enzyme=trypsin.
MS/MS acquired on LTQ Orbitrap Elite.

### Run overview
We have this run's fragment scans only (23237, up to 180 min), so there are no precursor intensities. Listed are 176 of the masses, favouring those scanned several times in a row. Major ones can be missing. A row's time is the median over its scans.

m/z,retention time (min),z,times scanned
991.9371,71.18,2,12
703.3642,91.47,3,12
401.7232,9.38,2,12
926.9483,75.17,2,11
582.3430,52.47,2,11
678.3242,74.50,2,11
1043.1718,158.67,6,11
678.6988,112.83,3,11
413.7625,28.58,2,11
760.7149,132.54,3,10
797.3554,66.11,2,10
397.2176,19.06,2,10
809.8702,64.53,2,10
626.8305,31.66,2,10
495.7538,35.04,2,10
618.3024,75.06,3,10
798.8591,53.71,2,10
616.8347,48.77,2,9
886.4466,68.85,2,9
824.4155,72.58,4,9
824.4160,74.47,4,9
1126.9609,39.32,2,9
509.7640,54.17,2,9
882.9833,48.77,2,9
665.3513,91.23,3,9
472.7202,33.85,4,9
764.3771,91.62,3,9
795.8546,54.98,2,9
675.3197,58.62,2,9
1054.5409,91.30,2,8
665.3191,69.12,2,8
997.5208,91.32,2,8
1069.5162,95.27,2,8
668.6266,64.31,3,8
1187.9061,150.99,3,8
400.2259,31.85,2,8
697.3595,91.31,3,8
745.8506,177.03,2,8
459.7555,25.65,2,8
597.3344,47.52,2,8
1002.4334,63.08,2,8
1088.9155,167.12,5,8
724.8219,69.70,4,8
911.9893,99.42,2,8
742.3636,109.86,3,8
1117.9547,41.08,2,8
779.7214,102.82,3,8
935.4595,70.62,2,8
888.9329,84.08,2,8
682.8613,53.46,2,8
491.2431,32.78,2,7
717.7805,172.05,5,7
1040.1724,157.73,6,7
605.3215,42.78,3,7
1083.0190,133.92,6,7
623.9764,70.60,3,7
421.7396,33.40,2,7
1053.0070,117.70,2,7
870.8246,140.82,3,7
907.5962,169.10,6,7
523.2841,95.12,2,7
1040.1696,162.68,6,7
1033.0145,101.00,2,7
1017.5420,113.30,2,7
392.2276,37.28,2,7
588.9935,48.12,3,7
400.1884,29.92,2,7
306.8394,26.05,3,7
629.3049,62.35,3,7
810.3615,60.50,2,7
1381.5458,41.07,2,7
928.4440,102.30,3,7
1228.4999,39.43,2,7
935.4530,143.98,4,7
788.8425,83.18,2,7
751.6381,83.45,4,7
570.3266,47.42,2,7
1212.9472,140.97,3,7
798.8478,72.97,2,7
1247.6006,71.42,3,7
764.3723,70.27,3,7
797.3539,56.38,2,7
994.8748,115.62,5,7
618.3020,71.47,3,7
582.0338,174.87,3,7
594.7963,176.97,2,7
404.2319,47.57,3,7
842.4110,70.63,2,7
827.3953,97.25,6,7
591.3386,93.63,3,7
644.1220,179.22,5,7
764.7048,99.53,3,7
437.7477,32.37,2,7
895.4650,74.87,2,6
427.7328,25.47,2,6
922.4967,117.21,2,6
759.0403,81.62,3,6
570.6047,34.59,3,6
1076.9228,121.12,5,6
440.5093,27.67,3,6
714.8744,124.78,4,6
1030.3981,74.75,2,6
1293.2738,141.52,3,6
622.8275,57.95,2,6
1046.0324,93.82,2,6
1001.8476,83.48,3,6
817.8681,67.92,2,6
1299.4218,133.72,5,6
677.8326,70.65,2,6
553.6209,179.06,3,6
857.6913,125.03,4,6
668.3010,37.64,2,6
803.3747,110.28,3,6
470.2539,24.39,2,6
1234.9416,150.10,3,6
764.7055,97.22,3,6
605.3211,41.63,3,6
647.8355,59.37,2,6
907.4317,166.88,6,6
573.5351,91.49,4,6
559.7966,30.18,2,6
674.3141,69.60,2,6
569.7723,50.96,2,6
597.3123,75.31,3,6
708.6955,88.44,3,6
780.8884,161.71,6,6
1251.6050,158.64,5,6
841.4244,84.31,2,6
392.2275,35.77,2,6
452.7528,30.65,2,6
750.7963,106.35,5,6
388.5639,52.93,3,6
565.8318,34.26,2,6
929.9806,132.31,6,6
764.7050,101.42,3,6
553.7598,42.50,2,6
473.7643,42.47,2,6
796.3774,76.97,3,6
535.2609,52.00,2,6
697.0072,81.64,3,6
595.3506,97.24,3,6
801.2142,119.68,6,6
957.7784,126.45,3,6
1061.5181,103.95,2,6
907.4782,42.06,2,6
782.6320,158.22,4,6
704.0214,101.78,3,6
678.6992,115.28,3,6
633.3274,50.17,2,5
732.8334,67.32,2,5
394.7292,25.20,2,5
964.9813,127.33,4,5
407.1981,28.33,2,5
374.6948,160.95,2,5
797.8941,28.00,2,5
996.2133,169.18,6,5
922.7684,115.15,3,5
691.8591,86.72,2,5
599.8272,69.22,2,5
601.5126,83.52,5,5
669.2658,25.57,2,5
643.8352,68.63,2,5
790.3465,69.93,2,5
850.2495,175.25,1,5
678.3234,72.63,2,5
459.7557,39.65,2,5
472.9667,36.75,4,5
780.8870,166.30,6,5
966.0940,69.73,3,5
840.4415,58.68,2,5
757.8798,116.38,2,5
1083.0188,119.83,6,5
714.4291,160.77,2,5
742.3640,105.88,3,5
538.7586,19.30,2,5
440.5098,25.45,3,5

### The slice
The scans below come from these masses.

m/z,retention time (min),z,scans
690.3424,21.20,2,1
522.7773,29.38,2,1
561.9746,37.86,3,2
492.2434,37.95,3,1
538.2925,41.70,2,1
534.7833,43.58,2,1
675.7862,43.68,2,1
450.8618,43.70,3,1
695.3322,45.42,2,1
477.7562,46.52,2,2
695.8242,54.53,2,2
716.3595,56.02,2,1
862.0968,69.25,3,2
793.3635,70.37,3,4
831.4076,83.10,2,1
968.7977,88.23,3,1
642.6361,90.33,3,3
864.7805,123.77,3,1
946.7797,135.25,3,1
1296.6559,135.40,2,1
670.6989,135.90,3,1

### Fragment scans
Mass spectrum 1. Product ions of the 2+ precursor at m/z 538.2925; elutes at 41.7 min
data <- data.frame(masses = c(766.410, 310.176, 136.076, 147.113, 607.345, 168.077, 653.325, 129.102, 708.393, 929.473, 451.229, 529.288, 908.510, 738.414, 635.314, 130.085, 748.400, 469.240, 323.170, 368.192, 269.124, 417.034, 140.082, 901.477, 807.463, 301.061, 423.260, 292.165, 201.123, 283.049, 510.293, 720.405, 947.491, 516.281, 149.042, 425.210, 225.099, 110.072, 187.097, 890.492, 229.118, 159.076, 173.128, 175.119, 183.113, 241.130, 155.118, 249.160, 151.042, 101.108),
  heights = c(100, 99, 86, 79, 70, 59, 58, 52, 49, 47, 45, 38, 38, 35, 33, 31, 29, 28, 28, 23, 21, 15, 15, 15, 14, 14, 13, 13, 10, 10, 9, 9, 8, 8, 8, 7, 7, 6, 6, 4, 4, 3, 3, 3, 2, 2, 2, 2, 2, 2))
Labelled peaks: 147.113 y1 +K, 310.176 y2 +Y, 423.260 y3 +L, 510.293 y4 +S, 607.345 y5 +P, 708.393 y6 +T, 807.463 y7 +V, 890.492 y8 +T[Dehydrated], 269.124 b3 +QGT[Dehydrated], 368.192 b4 +V, 469.240 b5 +T, 653.325 b7 +PS, 766.410 b8 +L, 929.473 b9 +Y, 129.102 y1-H2O, 130.085 y1-NH3, 292.165 y2-H2O, 168.077 b2-H2O, 451.229 b5-H2O, 635.314 b7-H2O, 748.400 b8-H2O, 241.130 a3, 738.414 a8, 901.477 a9, 529.288 precursor-H2O++, 155.118 int. T[Dehydrated]V-CO, 173.128 int. VT-CO, 183.113 int. T[Dehydrated]V, 201.123 int. VT, 101.108 K immonium, 136.076 Y immonium
Candidate peptides:
  QGT[Dehydrated]VTPSLYK [medium]

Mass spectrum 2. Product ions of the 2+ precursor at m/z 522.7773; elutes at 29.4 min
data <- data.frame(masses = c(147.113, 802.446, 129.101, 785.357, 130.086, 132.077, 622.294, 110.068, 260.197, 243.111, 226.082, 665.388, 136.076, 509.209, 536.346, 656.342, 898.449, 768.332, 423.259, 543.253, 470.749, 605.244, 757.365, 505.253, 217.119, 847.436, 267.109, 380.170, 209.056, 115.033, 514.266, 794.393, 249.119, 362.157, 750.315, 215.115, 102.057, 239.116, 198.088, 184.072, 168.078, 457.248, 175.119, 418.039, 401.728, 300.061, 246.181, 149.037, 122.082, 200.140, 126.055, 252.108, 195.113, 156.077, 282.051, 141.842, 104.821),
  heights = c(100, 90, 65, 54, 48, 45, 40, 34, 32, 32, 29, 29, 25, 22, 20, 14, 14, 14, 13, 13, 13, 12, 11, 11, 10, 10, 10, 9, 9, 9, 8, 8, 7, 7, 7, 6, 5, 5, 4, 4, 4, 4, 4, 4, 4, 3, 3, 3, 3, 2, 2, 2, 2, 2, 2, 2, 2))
Labelled peaks: 147.113 y1 +K, 260.197 y2 +I, 423.259 y3 +Y, 536.346 y4 +L, 665.388 y5 +E, 802.446 y6 +H, 401.728 y6++, 243.111 b2 +NQ, 380.170 b3 +H, 509.209 b4 +E, 622.294 b5 +L, 785.357 b6 +Y, 898.449 b7 +I, 129.101 y1-H2O, 130.086 y1-NH3, 457.248 y7-NH3++, 226.082 b2-NH3, 362.157 b3-H2O, 768.332 b6-NH3, 215.115 a2, 757.365 a6, 514.266 precursor-NH3++, 239.116 int. HE-CO, 267.109 int. HE, 543.253 int. HELY, 110.068 H immonium, 136.076 Y immonium
Candidate peptides:
  NQHELYIK [high]

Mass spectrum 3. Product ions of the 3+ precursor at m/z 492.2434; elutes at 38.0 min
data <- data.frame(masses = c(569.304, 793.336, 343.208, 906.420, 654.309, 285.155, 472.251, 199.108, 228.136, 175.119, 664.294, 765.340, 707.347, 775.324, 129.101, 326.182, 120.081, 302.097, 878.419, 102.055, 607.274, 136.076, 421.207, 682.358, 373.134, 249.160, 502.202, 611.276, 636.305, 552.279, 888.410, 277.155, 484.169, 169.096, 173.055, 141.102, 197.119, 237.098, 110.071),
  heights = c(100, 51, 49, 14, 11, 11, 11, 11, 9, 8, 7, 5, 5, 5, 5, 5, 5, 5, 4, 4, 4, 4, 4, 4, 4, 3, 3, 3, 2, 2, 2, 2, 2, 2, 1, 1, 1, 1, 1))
Labelled peaks: 175.119 y1 +R, 343.208 y3 +PA, 472.251 y4 +E, 569.304 y5 +P, 285.155 y5++, 421.207 b3 +KYE, 607.274 b5 +AN[Deamidated], 664.294 b6 +G, 793.336 b7 +E, 906.420 b8 +L, 326.182 y3-NH3, 552.279 y5-NH3, 775.324 b7-H2O, 888.410 b8-H2O, 765.340 a7, 878.419 a8, 141.102 int. PA-CO, 169.096 int. PA, 173.055 int. N[Deamidated]G, 302.097 int. N[Deamidated]GE, 373.134 int. EAN[Deamidated]G, 102.055 E immonium, 136.076 Y immonium
Candidate peptides:
  KYEAN[Deamidated]GELPEPAR [high]

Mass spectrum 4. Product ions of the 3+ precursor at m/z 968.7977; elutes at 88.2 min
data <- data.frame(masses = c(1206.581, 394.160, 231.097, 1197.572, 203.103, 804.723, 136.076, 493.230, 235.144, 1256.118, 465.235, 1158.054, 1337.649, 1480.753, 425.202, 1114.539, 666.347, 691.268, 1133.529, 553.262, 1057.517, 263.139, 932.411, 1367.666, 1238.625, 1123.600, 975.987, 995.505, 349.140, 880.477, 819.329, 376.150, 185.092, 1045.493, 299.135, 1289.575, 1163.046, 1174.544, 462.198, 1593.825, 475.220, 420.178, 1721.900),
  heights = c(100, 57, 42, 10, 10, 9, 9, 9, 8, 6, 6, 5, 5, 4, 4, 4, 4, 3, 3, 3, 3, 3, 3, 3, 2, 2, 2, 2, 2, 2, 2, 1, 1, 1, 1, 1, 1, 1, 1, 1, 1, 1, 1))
Labelled peaks: 425.202 y3 +YDK, 1123.600 y9, 1238.625 y10 +D, 1367.666 y11 +E, 1480.753 y12 +L, 1593.825 y13 +I, 1721.900 y14 +Q, 975.987 y16++ +ND, 1057.517 y17++ +Y, 1114.539 y18++ +N, 1158.054 y19++ +S, 1206.581 y20++ +P, 1256.118 y21++ +V, 1337.649 y22++ +Y, 231.097 b2 +TE, 394.160 b3 +Y, 493.230 b4 +V, 1197.572 y20-H2O++, 376.150 b3-H2O, 475.220 b4-H2O, 203.103 a2, 465.235 a4, 185.092 int. PS, 235.144 int. YV-CO, 263.139 int. YV, 299.135 int. PSN, 462.198 int. PSNY, 691.268 int. PSNYND, 136.076 Y immonium
Candidate peptides:
  TEYVPSNYNDQILEDQDTILKYDK [high]

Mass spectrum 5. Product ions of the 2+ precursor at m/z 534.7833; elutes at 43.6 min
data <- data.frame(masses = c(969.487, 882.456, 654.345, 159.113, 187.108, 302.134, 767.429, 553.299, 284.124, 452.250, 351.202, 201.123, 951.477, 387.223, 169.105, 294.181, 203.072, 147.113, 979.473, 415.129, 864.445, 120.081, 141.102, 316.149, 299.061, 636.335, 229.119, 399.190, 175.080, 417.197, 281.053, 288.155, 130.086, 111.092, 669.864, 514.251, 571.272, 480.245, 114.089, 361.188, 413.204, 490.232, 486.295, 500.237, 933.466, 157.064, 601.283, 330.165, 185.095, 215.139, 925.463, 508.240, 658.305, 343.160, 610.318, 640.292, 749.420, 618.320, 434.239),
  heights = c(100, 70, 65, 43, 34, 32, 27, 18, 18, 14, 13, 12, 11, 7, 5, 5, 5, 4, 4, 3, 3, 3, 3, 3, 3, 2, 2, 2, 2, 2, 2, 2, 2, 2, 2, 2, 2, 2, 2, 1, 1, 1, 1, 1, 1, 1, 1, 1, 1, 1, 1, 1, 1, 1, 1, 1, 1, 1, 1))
Labelled peaks: 147.113 y1 +K, 294.181 y2 +F, 351.202 y3 +G, 452.250 y4 +T, 553.299 y5 +T, 654.345 y6 +T, 767.429 y7 +I, 882.456 y8 +D, 969.487 y9 +S, 187.108 b2 +VS, 302.134 b3 +D, 130.086 y1-NH3, 434.239 y4-H2O, 636.335 y6-H2O, 749.420 y7-H2O, 864.445 y8-H2O, 951.477 y9-H2O, 284.124 b3-H2O, 159.113 a2, 201.123 int. DI-CO, 215.139 int. IT, 229.119 int. DI, 316.149 int. SDI, 330.165 int. DIT, 417.197 int. SDIT, 120.081 F immonium
Candidate peptides:
  VSDITTTGFK [high]

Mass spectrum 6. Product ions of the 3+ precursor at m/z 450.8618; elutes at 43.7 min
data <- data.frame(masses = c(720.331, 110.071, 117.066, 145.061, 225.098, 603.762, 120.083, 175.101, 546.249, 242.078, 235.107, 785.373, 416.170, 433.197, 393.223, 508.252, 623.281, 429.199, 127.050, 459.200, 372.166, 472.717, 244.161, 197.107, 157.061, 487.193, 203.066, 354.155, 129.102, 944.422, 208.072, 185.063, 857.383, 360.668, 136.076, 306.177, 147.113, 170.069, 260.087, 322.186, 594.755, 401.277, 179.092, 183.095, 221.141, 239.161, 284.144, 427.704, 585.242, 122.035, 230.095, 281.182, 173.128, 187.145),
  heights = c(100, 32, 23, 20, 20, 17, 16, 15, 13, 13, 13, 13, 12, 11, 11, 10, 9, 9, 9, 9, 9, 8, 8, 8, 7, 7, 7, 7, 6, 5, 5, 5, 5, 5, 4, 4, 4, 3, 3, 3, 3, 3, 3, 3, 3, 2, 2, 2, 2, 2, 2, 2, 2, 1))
Labelled peaks: 322.186 y2 +FR, 393.223 y3 +A, 508.252 y4 +D, 623.281 y5 +D, 720.331 y6 +P, 360.668 y6++, 857.383 y7 +H, 429.199 y7++, 944.422 y8 +S, 472.717 y8++, 546.249 y9++ +F, 603.762 y10++ +D, 145.061 b2 +GS, 260.087 b3 +D, 594.755 y10-H2O++, 127.050 b2-H2O, 242.078 b3-H2O, 117.066 a2, 203.066 int. SD, 225.098 int. SH, 235.107 int. FS, 354.155 int. FSH-H2O, 372.166 int. FSH, 487.193 int. DFSH, 110.071 H immonium, 120.083 F immonium
Candidate peptides:
  GSDFSHPDDAFR [high]

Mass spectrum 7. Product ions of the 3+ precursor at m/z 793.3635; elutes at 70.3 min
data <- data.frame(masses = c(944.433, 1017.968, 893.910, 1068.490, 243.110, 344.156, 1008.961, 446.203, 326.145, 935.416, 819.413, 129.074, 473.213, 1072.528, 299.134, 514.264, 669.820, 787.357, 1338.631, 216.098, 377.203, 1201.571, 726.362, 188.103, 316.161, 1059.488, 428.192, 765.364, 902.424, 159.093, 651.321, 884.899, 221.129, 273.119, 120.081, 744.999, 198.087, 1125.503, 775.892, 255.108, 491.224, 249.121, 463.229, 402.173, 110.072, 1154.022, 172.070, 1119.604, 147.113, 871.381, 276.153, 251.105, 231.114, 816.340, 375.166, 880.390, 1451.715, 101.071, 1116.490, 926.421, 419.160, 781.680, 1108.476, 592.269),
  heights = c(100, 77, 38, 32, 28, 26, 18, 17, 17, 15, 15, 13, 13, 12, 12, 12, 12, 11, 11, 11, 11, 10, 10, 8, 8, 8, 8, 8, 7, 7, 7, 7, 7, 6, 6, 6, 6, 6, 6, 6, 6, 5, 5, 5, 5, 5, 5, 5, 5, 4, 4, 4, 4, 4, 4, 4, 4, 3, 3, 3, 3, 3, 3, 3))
Labelled peaks: 147.113 y1 +K, 276.153 y2 +E, 377.203 y3 +T, 514.264 y4 +H, 651.321 y5 +H, 765.364 y6 +N, 902.424 y7 +H, 1072.528 y9 +GL, 1201.571 y10 +E, 1338.631 y11 +H, 669.820 y11++, 1451.715 y12 +L, 726.362 y12++, 775.892 y13++ +V, 819.413 y14++ +S, 893.910 y15++ +C[Methylthio], 944.433 y16++ +T, 1017.968 y17++ +F, 1068.490 y18++ +T, 1125.503 y19++ +N, 1154.022 y20++ +G, 243.110 b3 +AGN, 344.156 b4 +T, 491.224 b5 +F, 592.269 b6 +T, 1116.490 b20++, 249.121 y4-NH3++, 884.899 y15-H2O++, 1008.961 y17-H2O++, 1059.488 y18-H2O++, 326.145 b4-H2O, 473.213 b5-H2O, 101.071 a2, 316.161 a4, 463.229 a5, 787.357 precursor-H2O+++, 172.070 int. GN, 188.103 int. NT-CO, 198.087 int. NT-H2O, 216.098 int. NT, 255.108 int. GNT-H2O, 273.119 int. GNT, 110.072 H immonium, 120.081 F immonium
Candidate peptides:
  AGNTFTC[Methylthio]SVLHEGLHNHHTEK [high]

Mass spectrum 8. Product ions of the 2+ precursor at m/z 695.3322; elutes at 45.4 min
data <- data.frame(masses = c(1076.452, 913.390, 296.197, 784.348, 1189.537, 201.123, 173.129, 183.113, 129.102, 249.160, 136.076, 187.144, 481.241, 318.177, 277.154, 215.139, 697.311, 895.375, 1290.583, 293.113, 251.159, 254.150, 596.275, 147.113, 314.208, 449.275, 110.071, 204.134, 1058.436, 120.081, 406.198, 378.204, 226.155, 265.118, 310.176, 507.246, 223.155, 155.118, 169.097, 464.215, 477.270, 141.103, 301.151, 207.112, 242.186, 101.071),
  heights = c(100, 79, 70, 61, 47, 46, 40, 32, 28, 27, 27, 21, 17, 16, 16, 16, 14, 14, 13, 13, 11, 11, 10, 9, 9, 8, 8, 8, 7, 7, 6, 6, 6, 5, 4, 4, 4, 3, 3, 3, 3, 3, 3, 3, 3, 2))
Labelled peaks: 147.113 y1 +K, 204.134 y2 +G, 318.177 y3 +N, 481.241 y4 +Y, 697.311 y6 +TD, 784.348 y7 +S, 913.390 y8 +E, 1076.452 y9 +Y, 1189.537 y10 +L, 1290.583 y11 +T, 201.123 b2 +VT, 314.208 b3 +L, 477.270 b4 +Y, 129.102 y1-H2O, 301.151 y3-NH3, 464.215 y4-NH3, 895.375 y8-H2O, 1058.436 y9-H2O, 183.113 b2-H2O, 296.197 b3-H2O, 173.129 a2, 449.275 a4, 187.144 int. TL-CO, 215.139 int. TL, 249.160 int. LY-CO, 265.118 int. YE-CO, 277.154 int. LY, 293.113 int. YE, 378.204 int. TLY, 406.198 int. LYE, 507.246 int. TLYE, 136.076 Y immonium
Candidate peptides:
  VTLYESTDYNGK [high]

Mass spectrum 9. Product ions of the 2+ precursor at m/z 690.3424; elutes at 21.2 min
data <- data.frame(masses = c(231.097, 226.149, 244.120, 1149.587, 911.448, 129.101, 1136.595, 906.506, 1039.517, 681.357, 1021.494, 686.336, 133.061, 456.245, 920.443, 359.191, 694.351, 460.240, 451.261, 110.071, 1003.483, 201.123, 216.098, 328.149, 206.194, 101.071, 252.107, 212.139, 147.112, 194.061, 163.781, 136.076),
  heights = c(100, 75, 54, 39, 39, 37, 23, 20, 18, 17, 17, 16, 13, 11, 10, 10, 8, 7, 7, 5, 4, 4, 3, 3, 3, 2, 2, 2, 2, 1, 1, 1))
Labelled peaks: 231.097 y2 +PD, 359.191 y3 +K, 460.240 y4 +T, 686.336 y6 +PE, 911.448 y8 +PQ, 1136.595 y10 +PK, 694.351 b6, 920.443 b8 +PE, 1021.494 b9 +T, 1149.587 b10 +K, 1003.483 b9-H2O, 216.098 a2, 328.149 int. PET, 456.245 int. PETK, 681.357 int. PQPETK, 101.071 Q immonium
Candidate peptides:
  DQPKPQPETKPD [high]

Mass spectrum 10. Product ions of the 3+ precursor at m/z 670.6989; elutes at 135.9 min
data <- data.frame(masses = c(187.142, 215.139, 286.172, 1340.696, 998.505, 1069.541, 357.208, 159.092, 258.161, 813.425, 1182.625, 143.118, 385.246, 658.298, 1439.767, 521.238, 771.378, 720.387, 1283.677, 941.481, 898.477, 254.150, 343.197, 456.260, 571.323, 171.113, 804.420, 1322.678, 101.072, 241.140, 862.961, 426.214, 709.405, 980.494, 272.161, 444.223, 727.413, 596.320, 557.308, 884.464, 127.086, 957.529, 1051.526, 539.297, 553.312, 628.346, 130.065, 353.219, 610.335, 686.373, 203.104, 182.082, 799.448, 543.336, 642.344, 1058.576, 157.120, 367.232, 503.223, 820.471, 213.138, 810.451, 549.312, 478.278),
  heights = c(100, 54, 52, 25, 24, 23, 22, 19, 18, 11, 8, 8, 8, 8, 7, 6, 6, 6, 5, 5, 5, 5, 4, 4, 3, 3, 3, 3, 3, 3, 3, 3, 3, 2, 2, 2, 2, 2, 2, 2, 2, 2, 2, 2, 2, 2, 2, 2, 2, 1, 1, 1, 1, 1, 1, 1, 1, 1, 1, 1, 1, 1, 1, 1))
Labelled peaks: 182.082 y1 +Y, 521.238 y4 +HTT, 658.298 y5 +H, 771.378 y6 +L, 884.464 y7 +I, 941.481 y8 +G, 998.505 y9 +G, 1069.541 y10 +A, 1182.625 y11 +L, 1283.677 y12 +T, 642.344 y12++, 1340.696 y13 +G, 1439.767 y14 +V, 720.387 y14++, 813.425 y15++ +W, 862.961 y16++ +V, 898.477 y17++ +A, 215.139 b2 +TL, 385.246 b4 +AV, 571.323 b5 +W, 727.413 b7 +VG, 503.223 y4-H2O, 980.494 y9-H2O, 1051.526 y10-H2O, 1322.678 y13-H2O, 804.420 y15-H2O++, 367.232 b4-H2O, 553.312 b5-H2O, 709.405 b7-H2O, 810.451 b8-H2O, 187.142 a2, 143.118 int. AV-CO, 171.113 int. AV, 203.104 int. TT, 254.150 int. GTL-H2O, 272.161 int. GTL, 343.197 int. GTLA, 444.223 int. WVGT, 456.260 int. AVWV, 159.092 W immonium
Candidate peptides:
  TLAVWVGTLAGGILHHTTY [low]
  TLAVWVGTIAGGILHHTTY [low]

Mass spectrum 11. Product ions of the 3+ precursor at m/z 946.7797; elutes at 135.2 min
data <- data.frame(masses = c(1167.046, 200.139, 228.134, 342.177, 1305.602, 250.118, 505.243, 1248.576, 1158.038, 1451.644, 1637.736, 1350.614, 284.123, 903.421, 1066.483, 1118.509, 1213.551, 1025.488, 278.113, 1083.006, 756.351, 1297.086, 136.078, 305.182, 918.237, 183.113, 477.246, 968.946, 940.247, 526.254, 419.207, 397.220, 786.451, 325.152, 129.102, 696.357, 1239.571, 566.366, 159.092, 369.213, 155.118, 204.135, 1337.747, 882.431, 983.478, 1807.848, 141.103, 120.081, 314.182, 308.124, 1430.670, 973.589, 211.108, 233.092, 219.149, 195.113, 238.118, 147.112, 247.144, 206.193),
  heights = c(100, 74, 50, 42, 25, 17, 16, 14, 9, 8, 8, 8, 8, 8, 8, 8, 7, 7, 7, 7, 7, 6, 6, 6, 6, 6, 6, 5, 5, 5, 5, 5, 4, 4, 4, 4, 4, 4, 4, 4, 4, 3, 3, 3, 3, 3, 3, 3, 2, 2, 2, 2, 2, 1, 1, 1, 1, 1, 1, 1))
Labelled peaks: 147.112 y1 +K, 204.135 y2 +G, 305.182 y3 +T, 756.351 y7, 903.421 y8 +F, 1066.483 y9 +Y, 1213.551 y10 +F, 1350.614 y11 +H, 1451.644 y12 +T, 1637.736 y13 +W, 1807.848 y15 +GL, 968.946 y16++ +E, 1025.488 y17++ +I, 1083.006 y18++ +D, 1118.509 y19++ +A, 1167.046 y20++ +P, 1248.576 y21++ +Y, 1305.602 y22++ +N, 228.134 b2 +NI, 342.177 b3 +N, 505.243 b4 +Y, 129.102 y1-H2O, 1239.571 y21-H2O++, 1297.086 y22-NH3++, 211.108 b2-NH3, 325.152 b3-NH3, 200.139 a2, 314.182 a3, 477.246 a4, 250.118 int. NY-CO, 278.113 int. NY, 284.123 int. PAD, 526.254 int. PADIE, 120.081 F immonium, 136.078 Y immonium, 159.092 W immonium
Candidate peptides:
  NINYPADIEGLWTHFYFSYSNTGK as its M+1 isotope [high]

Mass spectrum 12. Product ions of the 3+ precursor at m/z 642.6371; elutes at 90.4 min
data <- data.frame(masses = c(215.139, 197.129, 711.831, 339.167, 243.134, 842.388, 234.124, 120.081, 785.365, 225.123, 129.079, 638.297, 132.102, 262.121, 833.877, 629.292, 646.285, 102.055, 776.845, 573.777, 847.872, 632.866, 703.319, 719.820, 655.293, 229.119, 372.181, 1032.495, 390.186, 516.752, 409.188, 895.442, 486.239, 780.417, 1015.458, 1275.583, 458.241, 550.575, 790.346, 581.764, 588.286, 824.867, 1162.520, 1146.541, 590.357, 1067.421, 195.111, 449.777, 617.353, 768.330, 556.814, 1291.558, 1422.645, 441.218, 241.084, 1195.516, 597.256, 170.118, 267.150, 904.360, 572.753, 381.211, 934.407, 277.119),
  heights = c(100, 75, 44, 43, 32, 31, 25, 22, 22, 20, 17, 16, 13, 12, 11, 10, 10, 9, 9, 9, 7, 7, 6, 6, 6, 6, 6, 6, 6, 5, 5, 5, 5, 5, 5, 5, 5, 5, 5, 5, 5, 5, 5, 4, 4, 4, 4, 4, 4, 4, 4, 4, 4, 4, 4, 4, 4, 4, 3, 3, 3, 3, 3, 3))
Labelled peaks: 132.102 y1 +I, 390.186 y3 +EE, 617.353 y5 +KV, 780.417 y6 +Y, 895.442 y7 +D, 1032.495 y8 +H, 516.752 y8++, 1146.541 y9 +N, 573.777 y9++, 1275.583 y10 +E, 638.297 y10++, 1422.645 y11 +F, 711.831 y11++, 785.365 y12++ +F, 842.388 y13++ +N, 243.134 b2 +EI, 372.181 y3-H2O, 629.292 y10-H2O++, 703.319 y11-NH3++, 776.845 y12-NH3++, 833.877 y13-NH3++, 225.123 b2-H2O, 339.167 b3-H2O, 486.239 b4-H2O, 824.867 b13-NH3++, 102.055 a1, 215.139 a2, 229.119 int. VE, 234.124 int. NF-CO, 262.121 int. NF, 277.119 int. FE, 409.188 int. NFF, 120.081 F immonium
Candidate peptides:
  EINFFENHDYKVEEI [high]

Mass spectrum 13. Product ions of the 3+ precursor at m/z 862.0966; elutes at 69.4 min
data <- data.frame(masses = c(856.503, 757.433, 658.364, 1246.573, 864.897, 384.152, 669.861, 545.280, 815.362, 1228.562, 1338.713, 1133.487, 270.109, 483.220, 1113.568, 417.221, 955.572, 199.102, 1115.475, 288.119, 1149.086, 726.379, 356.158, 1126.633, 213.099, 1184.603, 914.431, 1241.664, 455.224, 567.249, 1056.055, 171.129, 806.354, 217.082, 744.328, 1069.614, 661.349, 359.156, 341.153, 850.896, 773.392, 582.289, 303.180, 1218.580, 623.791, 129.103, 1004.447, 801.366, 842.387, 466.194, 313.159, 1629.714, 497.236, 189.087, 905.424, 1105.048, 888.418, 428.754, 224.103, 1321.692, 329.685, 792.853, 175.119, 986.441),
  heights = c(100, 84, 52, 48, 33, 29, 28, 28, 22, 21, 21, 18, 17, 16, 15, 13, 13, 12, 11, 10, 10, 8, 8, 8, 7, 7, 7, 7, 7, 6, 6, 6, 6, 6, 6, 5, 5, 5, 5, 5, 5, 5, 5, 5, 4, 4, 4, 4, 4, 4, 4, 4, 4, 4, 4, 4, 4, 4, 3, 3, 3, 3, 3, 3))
Labelled peaks: 175.119 y1 +R, 303.180 y2 +Q, 417.221 y3 +N, 545.280 y4 +Q, 658.364 y5 +I, 329.685 y5++, 757.433 y6 +V, 856.503 y7 +V, 428.754 y7++, 955.572 y8 +V, 1069.614 y9 +N, 1126.633 y10 +G, 1241.664 y11 +D, 1338.713 y12 +P, 669.861 y12++, 1056.055 y18++, 1113.568 y19++ +S[Formyl], 1149.086 y20++ +A, 1184.603 y21++ +A, 217.082 b2 +ES, 288.119 b3 +A, 359.156 b4 +A, 744.328 b7 +S[Formyl]NR, 1004.447 b9 +PY, 1133.487 b10 +E, 567.249 b10++, 1246.573 b11 +L, 623.791 b11++, 1629.714 b15, 815.362 b15++, 864.897 b16++ +V, 914.431 b17++ +V, 1321.692 y12-NH3, 661.349 y12-NH3++, 1105.048 y19-NH3++, 270.109 b3-H2O, 986.441 b9-H2O, 1115.475 b10-H2O, 1228.562 b11-H2O, 806.354 b15-H2O++, 905.424 b17-H2O++, 189.087 a2, 1218.580 a11, 384.152 int. PDGN, 483.220 int. PDGNV, 582.289 int. PDGNVV
Candidate peptides:
  ESAAS[Formyl]NRPYELPDGNVVVIQNQR [fairly high]

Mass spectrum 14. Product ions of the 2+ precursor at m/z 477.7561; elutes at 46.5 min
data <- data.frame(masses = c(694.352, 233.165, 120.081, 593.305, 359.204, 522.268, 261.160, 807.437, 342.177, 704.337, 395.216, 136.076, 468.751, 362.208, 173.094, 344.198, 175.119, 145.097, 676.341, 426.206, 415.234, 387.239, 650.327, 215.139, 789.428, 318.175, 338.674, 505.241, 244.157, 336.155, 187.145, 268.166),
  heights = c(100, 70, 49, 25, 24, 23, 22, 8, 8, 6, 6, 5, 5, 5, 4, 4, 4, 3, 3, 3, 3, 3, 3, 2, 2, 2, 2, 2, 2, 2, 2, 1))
Labelled peaks: 175.119 y1 +R, 359.204 y3 +PS, 522.268 y4 +Y, 593.305 y5 +A, 694.352 y6 +T, 807.437 y7 +L, 261.160 b2 +FL, 362.208 b3 +T, 342.177 y3-NH3, 505.241 y4-NH3, 676.341 y6-H2O, 338.674 y6-H2O++, 789.428 y7-H2O, 395.216 y7-H2O++, 344.198 b3-H2O, 415.234 b4-H2O, 233.165 a2, 468.751 precursor-H2O++, 145.097 int. TA-CO, 173.094 int. TA, 187.145 int. LT-CO, 215.139 int. LT, 336.155 int. TAY, 120.081 F immonium, 136.076 Y immonium
Candidate peptides:
  FLTAYPSR [high]

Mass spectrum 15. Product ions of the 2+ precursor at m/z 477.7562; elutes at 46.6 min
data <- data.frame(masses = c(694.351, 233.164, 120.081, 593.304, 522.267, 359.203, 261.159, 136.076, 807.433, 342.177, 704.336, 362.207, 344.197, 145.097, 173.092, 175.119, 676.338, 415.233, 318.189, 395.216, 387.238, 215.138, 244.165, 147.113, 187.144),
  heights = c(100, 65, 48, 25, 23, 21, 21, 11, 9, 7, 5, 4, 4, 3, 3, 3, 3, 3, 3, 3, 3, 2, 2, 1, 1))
The same precursor as scan 14 and at about the same time. Recurring here: scan 14's b2, b3, y1, y3, y4, y5, y6 and y7.
Labelled peaks: 175.119 y1 +R, 359.203 y3 +PS, 522.267 y4 +Y, 593.304 y5 +A, 694.351 y6 +T, 807.433 y7 +L, 261.159 b2 +FL, 362.207 b3 +T, 342.177 y3-NH3, 676.338 y6-H2O, 395.216 y7-H2O++, 344.197 b3-H2O, 415.233 b4-H2O, 233.164 a2, 145.097 int. TA-CO, 173.092 int. TA, 187.144 int. LT-CO, 215.138 int. LT, 120.081 F immonium, 136.076 Y immonium
Candidate peptides:
  FLTAYPSR [high]

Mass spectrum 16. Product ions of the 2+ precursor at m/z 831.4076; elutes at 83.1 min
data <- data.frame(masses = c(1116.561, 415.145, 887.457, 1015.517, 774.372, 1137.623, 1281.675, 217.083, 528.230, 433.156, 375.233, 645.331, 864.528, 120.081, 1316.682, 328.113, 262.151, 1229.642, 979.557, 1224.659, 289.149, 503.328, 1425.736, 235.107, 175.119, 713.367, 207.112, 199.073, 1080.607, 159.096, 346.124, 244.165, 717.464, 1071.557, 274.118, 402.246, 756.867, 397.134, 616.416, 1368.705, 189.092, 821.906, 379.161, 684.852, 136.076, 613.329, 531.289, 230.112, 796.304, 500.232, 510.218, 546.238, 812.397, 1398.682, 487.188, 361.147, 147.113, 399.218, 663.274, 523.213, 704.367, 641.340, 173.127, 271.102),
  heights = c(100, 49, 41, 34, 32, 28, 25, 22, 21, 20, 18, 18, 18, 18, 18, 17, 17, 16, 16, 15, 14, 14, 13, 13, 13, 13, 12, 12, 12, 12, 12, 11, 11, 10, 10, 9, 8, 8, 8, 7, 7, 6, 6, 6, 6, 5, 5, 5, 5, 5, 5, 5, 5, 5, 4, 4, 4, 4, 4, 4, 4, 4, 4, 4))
Labelled peaks: no ion series assigned
Candidate peptides: unassigned

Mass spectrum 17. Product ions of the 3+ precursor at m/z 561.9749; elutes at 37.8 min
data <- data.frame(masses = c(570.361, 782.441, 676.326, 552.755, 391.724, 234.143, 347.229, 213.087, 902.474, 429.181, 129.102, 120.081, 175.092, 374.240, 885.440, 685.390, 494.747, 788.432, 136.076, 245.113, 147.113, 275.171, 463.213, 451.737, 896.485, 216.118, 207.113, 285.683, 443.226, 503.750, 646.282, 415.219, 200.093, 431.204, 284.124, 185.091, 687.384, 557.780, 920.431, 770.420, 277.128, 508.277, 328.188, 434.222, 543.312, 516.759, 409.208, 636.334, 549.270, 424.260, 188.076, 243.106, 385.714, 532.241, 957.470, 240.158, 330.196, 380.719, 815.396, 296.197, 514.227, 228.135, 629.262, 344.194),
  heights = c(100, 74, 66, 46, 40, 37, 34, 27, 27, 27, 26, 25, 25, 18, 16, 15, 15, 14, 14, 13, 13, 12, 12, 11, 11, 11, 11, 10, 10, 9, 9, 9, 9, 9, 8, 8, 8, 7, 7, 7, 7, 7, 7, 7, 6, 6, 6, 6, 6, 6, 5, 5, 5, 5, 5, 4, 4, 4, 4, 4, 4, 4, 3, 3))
Labelled peaks: 147.113 y1 +K, 275.171 y2 +Q, 374.240 y3 +V, 570.361 y5 +PV, 285.683 y5++, 685.390 y6 +D, 782.441 y7 +P, 391.724 y7++, 896.485 y8 +N, 129.102 b2++ +KK, 687.384 b6, 344.194 b6++, 788.432 b7 +T, 902.474 b8 +N, 451.737 b8++, 557.780 b10++ +PD, 770.420 b7-H2O, 385.714 b7-H2O++, 885.440 b8-NH3, 443.226 b8-NH3++, 549.270 b10-NH3++, 185.091 int. PD-CO, 213.087 int. PD, 228.135 int. VQ, 284.124 int. PAD, 296.197 int. PVV, 409.208 int. PDPV, 508.277 int. PDPVV, 532.241 int. PADFT, 636.334 int. PDPVVQ, 646.282 int. PADFTN, 120.081 F immonium
Candidate peptides:
  KKPADFTNPDPVVQK [high]

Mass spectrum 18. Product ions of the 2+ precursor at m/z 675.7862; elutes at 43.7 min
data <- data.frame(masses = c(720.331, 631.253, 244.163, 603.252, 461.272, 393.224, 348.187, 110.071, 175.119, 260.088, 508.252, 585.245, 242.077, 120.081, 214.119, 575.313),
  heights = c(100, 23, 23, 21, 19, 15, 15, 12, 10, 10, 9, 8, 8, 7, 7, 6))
Same neutral mass as scan 6, in a different charge state and at about the same time. Shared peaks include that scan's b3, y3, y4 and y6.
Labelled peaks: 175.119 y1 +R, 393.224 y3 +AF, 508.252 y4 +D, 720.331 y6 +PD, 260.088 b3 +GSD, 631.253 b6 +FSH, 242.077 b3-H2O, 603.252 a6, 110.071 H immonium, 120.081 F immonium
Candidate peptides:
  GSDFSHPDDAFR [fairly high]

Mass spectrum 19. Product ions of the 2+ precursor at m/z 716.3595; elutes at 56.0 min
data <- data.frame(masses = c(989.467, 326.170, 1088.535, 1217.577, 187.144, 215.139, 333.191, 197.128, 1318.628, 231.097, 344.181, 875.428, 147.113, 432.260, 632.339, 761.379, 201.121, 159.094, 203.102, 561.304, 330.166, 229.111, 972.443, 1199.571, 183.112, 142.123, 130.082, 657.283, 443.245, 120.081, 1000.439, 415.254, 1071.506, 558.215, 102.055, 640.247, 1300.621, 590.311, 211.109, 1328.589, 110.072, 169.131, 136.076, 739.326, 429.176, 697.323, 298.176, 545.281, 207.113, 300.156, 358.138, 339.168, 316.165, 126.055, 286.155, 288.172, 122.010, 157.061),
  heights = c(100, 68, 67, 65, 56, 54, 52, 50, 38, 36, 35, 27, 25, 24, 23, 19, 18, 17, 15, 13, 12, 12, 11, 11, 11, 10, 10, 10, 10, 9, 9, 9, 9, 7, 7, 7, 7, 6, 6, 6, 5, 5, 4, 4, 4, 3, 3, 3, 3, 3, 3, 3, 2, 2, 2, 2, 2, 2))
Labelled peaks: 147.113 y1 +K, 333.191 y2 +W, 432.260 y3 +V, 561.304 y4 +E, 632.339 y5 +A, 761.379 y6 +E, 875.428 y7 +N, 989.467 y8 +N, 1088.535 y9 +V, 1217.577 y10 +E, 1318.628 y11 +T, 215.139 b2 +IT, 344.181 b3 +E, 443.245 b4 +V, 316.165 y2-NH3, 972.443 y8-NH3, 1071.506 y9-NH3, 1199.571 y10-H2O, 1300.621 y11-H2O, 197.128 b2-H2O, 326.170 b3-H2O, 187.144 a2, 415.254 a4, 203.102 int. TE-CO, 231.097 int. TE, 286.155 int. VW, 300.156 int. AEV, 330.166 int. TEV, 358.138 int. NNE, 429.176 int. NNEA, 102.055 E immonium
Candidate peptides:
  ITEVNNEAEVWK [high]

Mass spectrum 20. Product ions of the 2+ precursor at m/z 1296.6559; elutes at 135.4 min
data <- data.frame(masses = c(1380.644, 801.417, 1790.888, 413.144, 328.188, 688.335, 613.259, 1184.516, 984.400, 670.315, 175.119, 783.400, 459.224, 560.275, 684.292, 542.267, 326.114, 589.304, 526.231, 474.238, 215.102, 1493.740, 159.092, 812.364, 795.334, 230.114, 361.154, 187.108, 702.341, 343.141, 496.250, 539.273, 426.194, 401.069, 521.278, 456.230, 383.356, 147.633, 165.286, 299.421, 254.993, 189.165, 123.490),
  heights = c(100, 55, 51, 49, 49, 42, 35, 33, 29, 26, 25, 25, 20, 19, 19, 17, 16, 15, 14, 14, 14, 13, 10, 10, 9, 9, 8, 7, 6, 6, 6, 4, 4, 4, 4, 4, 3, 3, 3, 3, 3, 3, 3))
Labelled peaks: 175.119 y1 +R, 326.114 y2 +C[Trioxidation], 413.144 y3 +S, 526.231 y4 +I, 613.259 y5 +S, 684.292 y6 +A, 812.364 y7 +Q, 984.400 y9 +GD, 795.334 y7-NH3
Candidate peptides:
  GVLM[Oxidation]TQSPLSLPVRLGDQASISC[Trioxidation]R [very low]

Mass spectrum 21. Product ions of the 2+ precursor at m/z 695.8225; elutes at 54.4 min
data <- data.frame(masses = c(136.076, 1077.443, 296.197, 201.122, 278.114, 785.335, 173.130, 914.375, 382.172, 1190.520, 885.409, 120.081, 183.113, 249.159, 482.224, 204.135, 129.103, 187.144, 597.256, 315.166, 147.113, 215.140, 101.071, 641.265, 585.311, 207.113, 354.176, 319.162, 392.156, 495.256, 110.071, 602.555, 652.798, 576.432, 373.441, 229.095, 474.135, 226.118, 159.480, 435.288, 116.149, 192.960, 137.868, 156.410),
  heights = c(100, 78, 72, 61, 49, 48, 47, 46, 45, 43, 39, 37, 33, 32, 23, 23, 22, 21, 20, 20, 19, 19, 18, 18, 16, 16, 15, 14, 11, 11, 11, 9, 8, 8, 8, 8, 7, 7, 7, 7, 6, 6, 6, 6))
Compared with scan 8, this peptide measures about 0.98 Da heavier. Shared peaks include that scan's b2, y1 and y2. Shifted by that mass: that scan's y3 to 319.162, y4 to 482.224, y7 to 785.335, y8 to 914.375, y9 to 1077.443.
Labelled peaks: 147.113 y1 +K, 204.135 y2 +G, 319.162 y3 +N[Deamidated], 482.224 y4 +Y, 597.256 y5 +D, 785.335 y7 +ST, 914.375 y8 +E, 1077.443 y9 +Y, 1190.520 y10 +L, 201.122 b2 +VT, 129.103 y1-H2O, 183.113 b2-H2O, 296.197 b3-H2O, 173.130 a2, 187.144 int. TL-CO, 215.140 int. TL, 136.076 Y immonium
Candidate peptides:
  VTLYESTDYN[Deamidated]GK [high]

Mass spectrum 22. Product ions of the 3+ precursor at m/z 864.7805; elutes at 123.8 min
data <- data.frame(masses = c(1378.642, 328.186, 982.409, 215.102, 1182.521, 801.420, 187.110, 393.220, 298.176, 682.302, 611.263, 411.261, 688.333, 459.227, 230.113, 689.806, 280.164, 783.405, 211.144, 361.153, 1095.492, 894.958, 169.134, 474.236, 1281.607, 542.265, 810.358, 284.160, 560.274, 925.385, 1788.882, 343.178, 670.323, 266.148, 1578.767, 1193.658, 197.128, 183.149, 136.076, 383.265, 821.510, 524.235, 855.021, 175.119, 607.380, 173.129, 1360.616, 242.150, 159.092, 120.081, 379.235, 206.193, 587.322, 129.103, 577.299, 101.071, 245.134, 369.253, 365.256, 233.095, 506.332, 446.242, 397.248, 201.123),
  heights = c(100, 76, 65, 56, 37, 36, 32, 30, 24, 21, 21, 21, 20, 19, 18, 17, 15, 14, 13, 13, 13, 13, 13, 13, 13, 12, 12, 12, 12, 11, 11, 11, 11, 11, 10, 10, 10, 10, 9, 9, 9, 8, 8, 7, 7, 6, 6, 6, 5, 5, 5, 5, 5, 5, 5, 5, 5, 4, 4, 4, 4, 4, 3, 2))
Labelled peaks: 175.119 y1 +R, 524.235 y4 +ISC[Methylthio], 611.263 y5 +S, 682.302 y6 +A, 810.358 y7 +Q, 925.385 y8 +D, 982.409 y9 +G, 1095.492 y10 +L, 129.103 a2, 101.071 Q immonium
Candidate peptides:
  GVLM[Oxidation]TQSPLSLPVRLGDQASISC[Methylthio]R as its M+2 isotope [fairly high]

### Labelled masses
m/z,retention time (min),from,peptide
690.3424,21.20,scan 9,DQPKPQPETKPD
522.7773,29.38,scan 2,NQHELYIK
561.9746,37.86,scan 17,KKPADFTNPDPVVQK
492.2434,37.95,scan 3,KYEAN[Deamidated]GELPEPAR
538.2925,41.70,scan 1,QGT[Dehydrated]VTPSLYK (uncertain)
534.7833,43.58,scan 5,VSDITTTGFK
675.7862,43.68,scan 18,GSDFSHPDDAFR
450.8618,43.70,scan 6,GSDFSHPDDAFR
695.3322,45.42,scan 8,VTLYESTDYNGK
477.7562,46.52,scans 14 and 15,FLTAYPSR
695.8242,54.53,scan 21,VTLYESTDYN[Deamidated]GK
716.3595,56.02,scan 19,ITEVNNEAEVWK
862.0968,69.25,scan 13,ESAAS[Formyl]NRPYELPDGNVVVIQNQR
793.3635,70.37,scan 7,AGNTFTC[Methylthio]SVLHEGLHNHHTEK
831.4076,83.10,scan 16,unassigned
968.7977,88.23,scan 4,TEYVPSNYNDQILEDQDTILKYDK
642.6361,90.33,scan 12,EINFFENHDYKVEEI
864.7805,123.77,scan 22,GVLM[Oxidation]TQSPLSLPVRLGDQASISC[Methylthio]R as its M+2 isotope
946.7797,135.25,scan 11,NINYPADIEGLWTHFYFSYSNTGK as its M+1 isotope
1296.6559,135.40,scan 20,GVLM[Oxidation]TQSPLSLPVRLGDQASISC[Trioxidation]R (only a guess)
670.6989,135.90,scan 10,TLAVWVGTLAGGILHHTTY (I or L uncertain)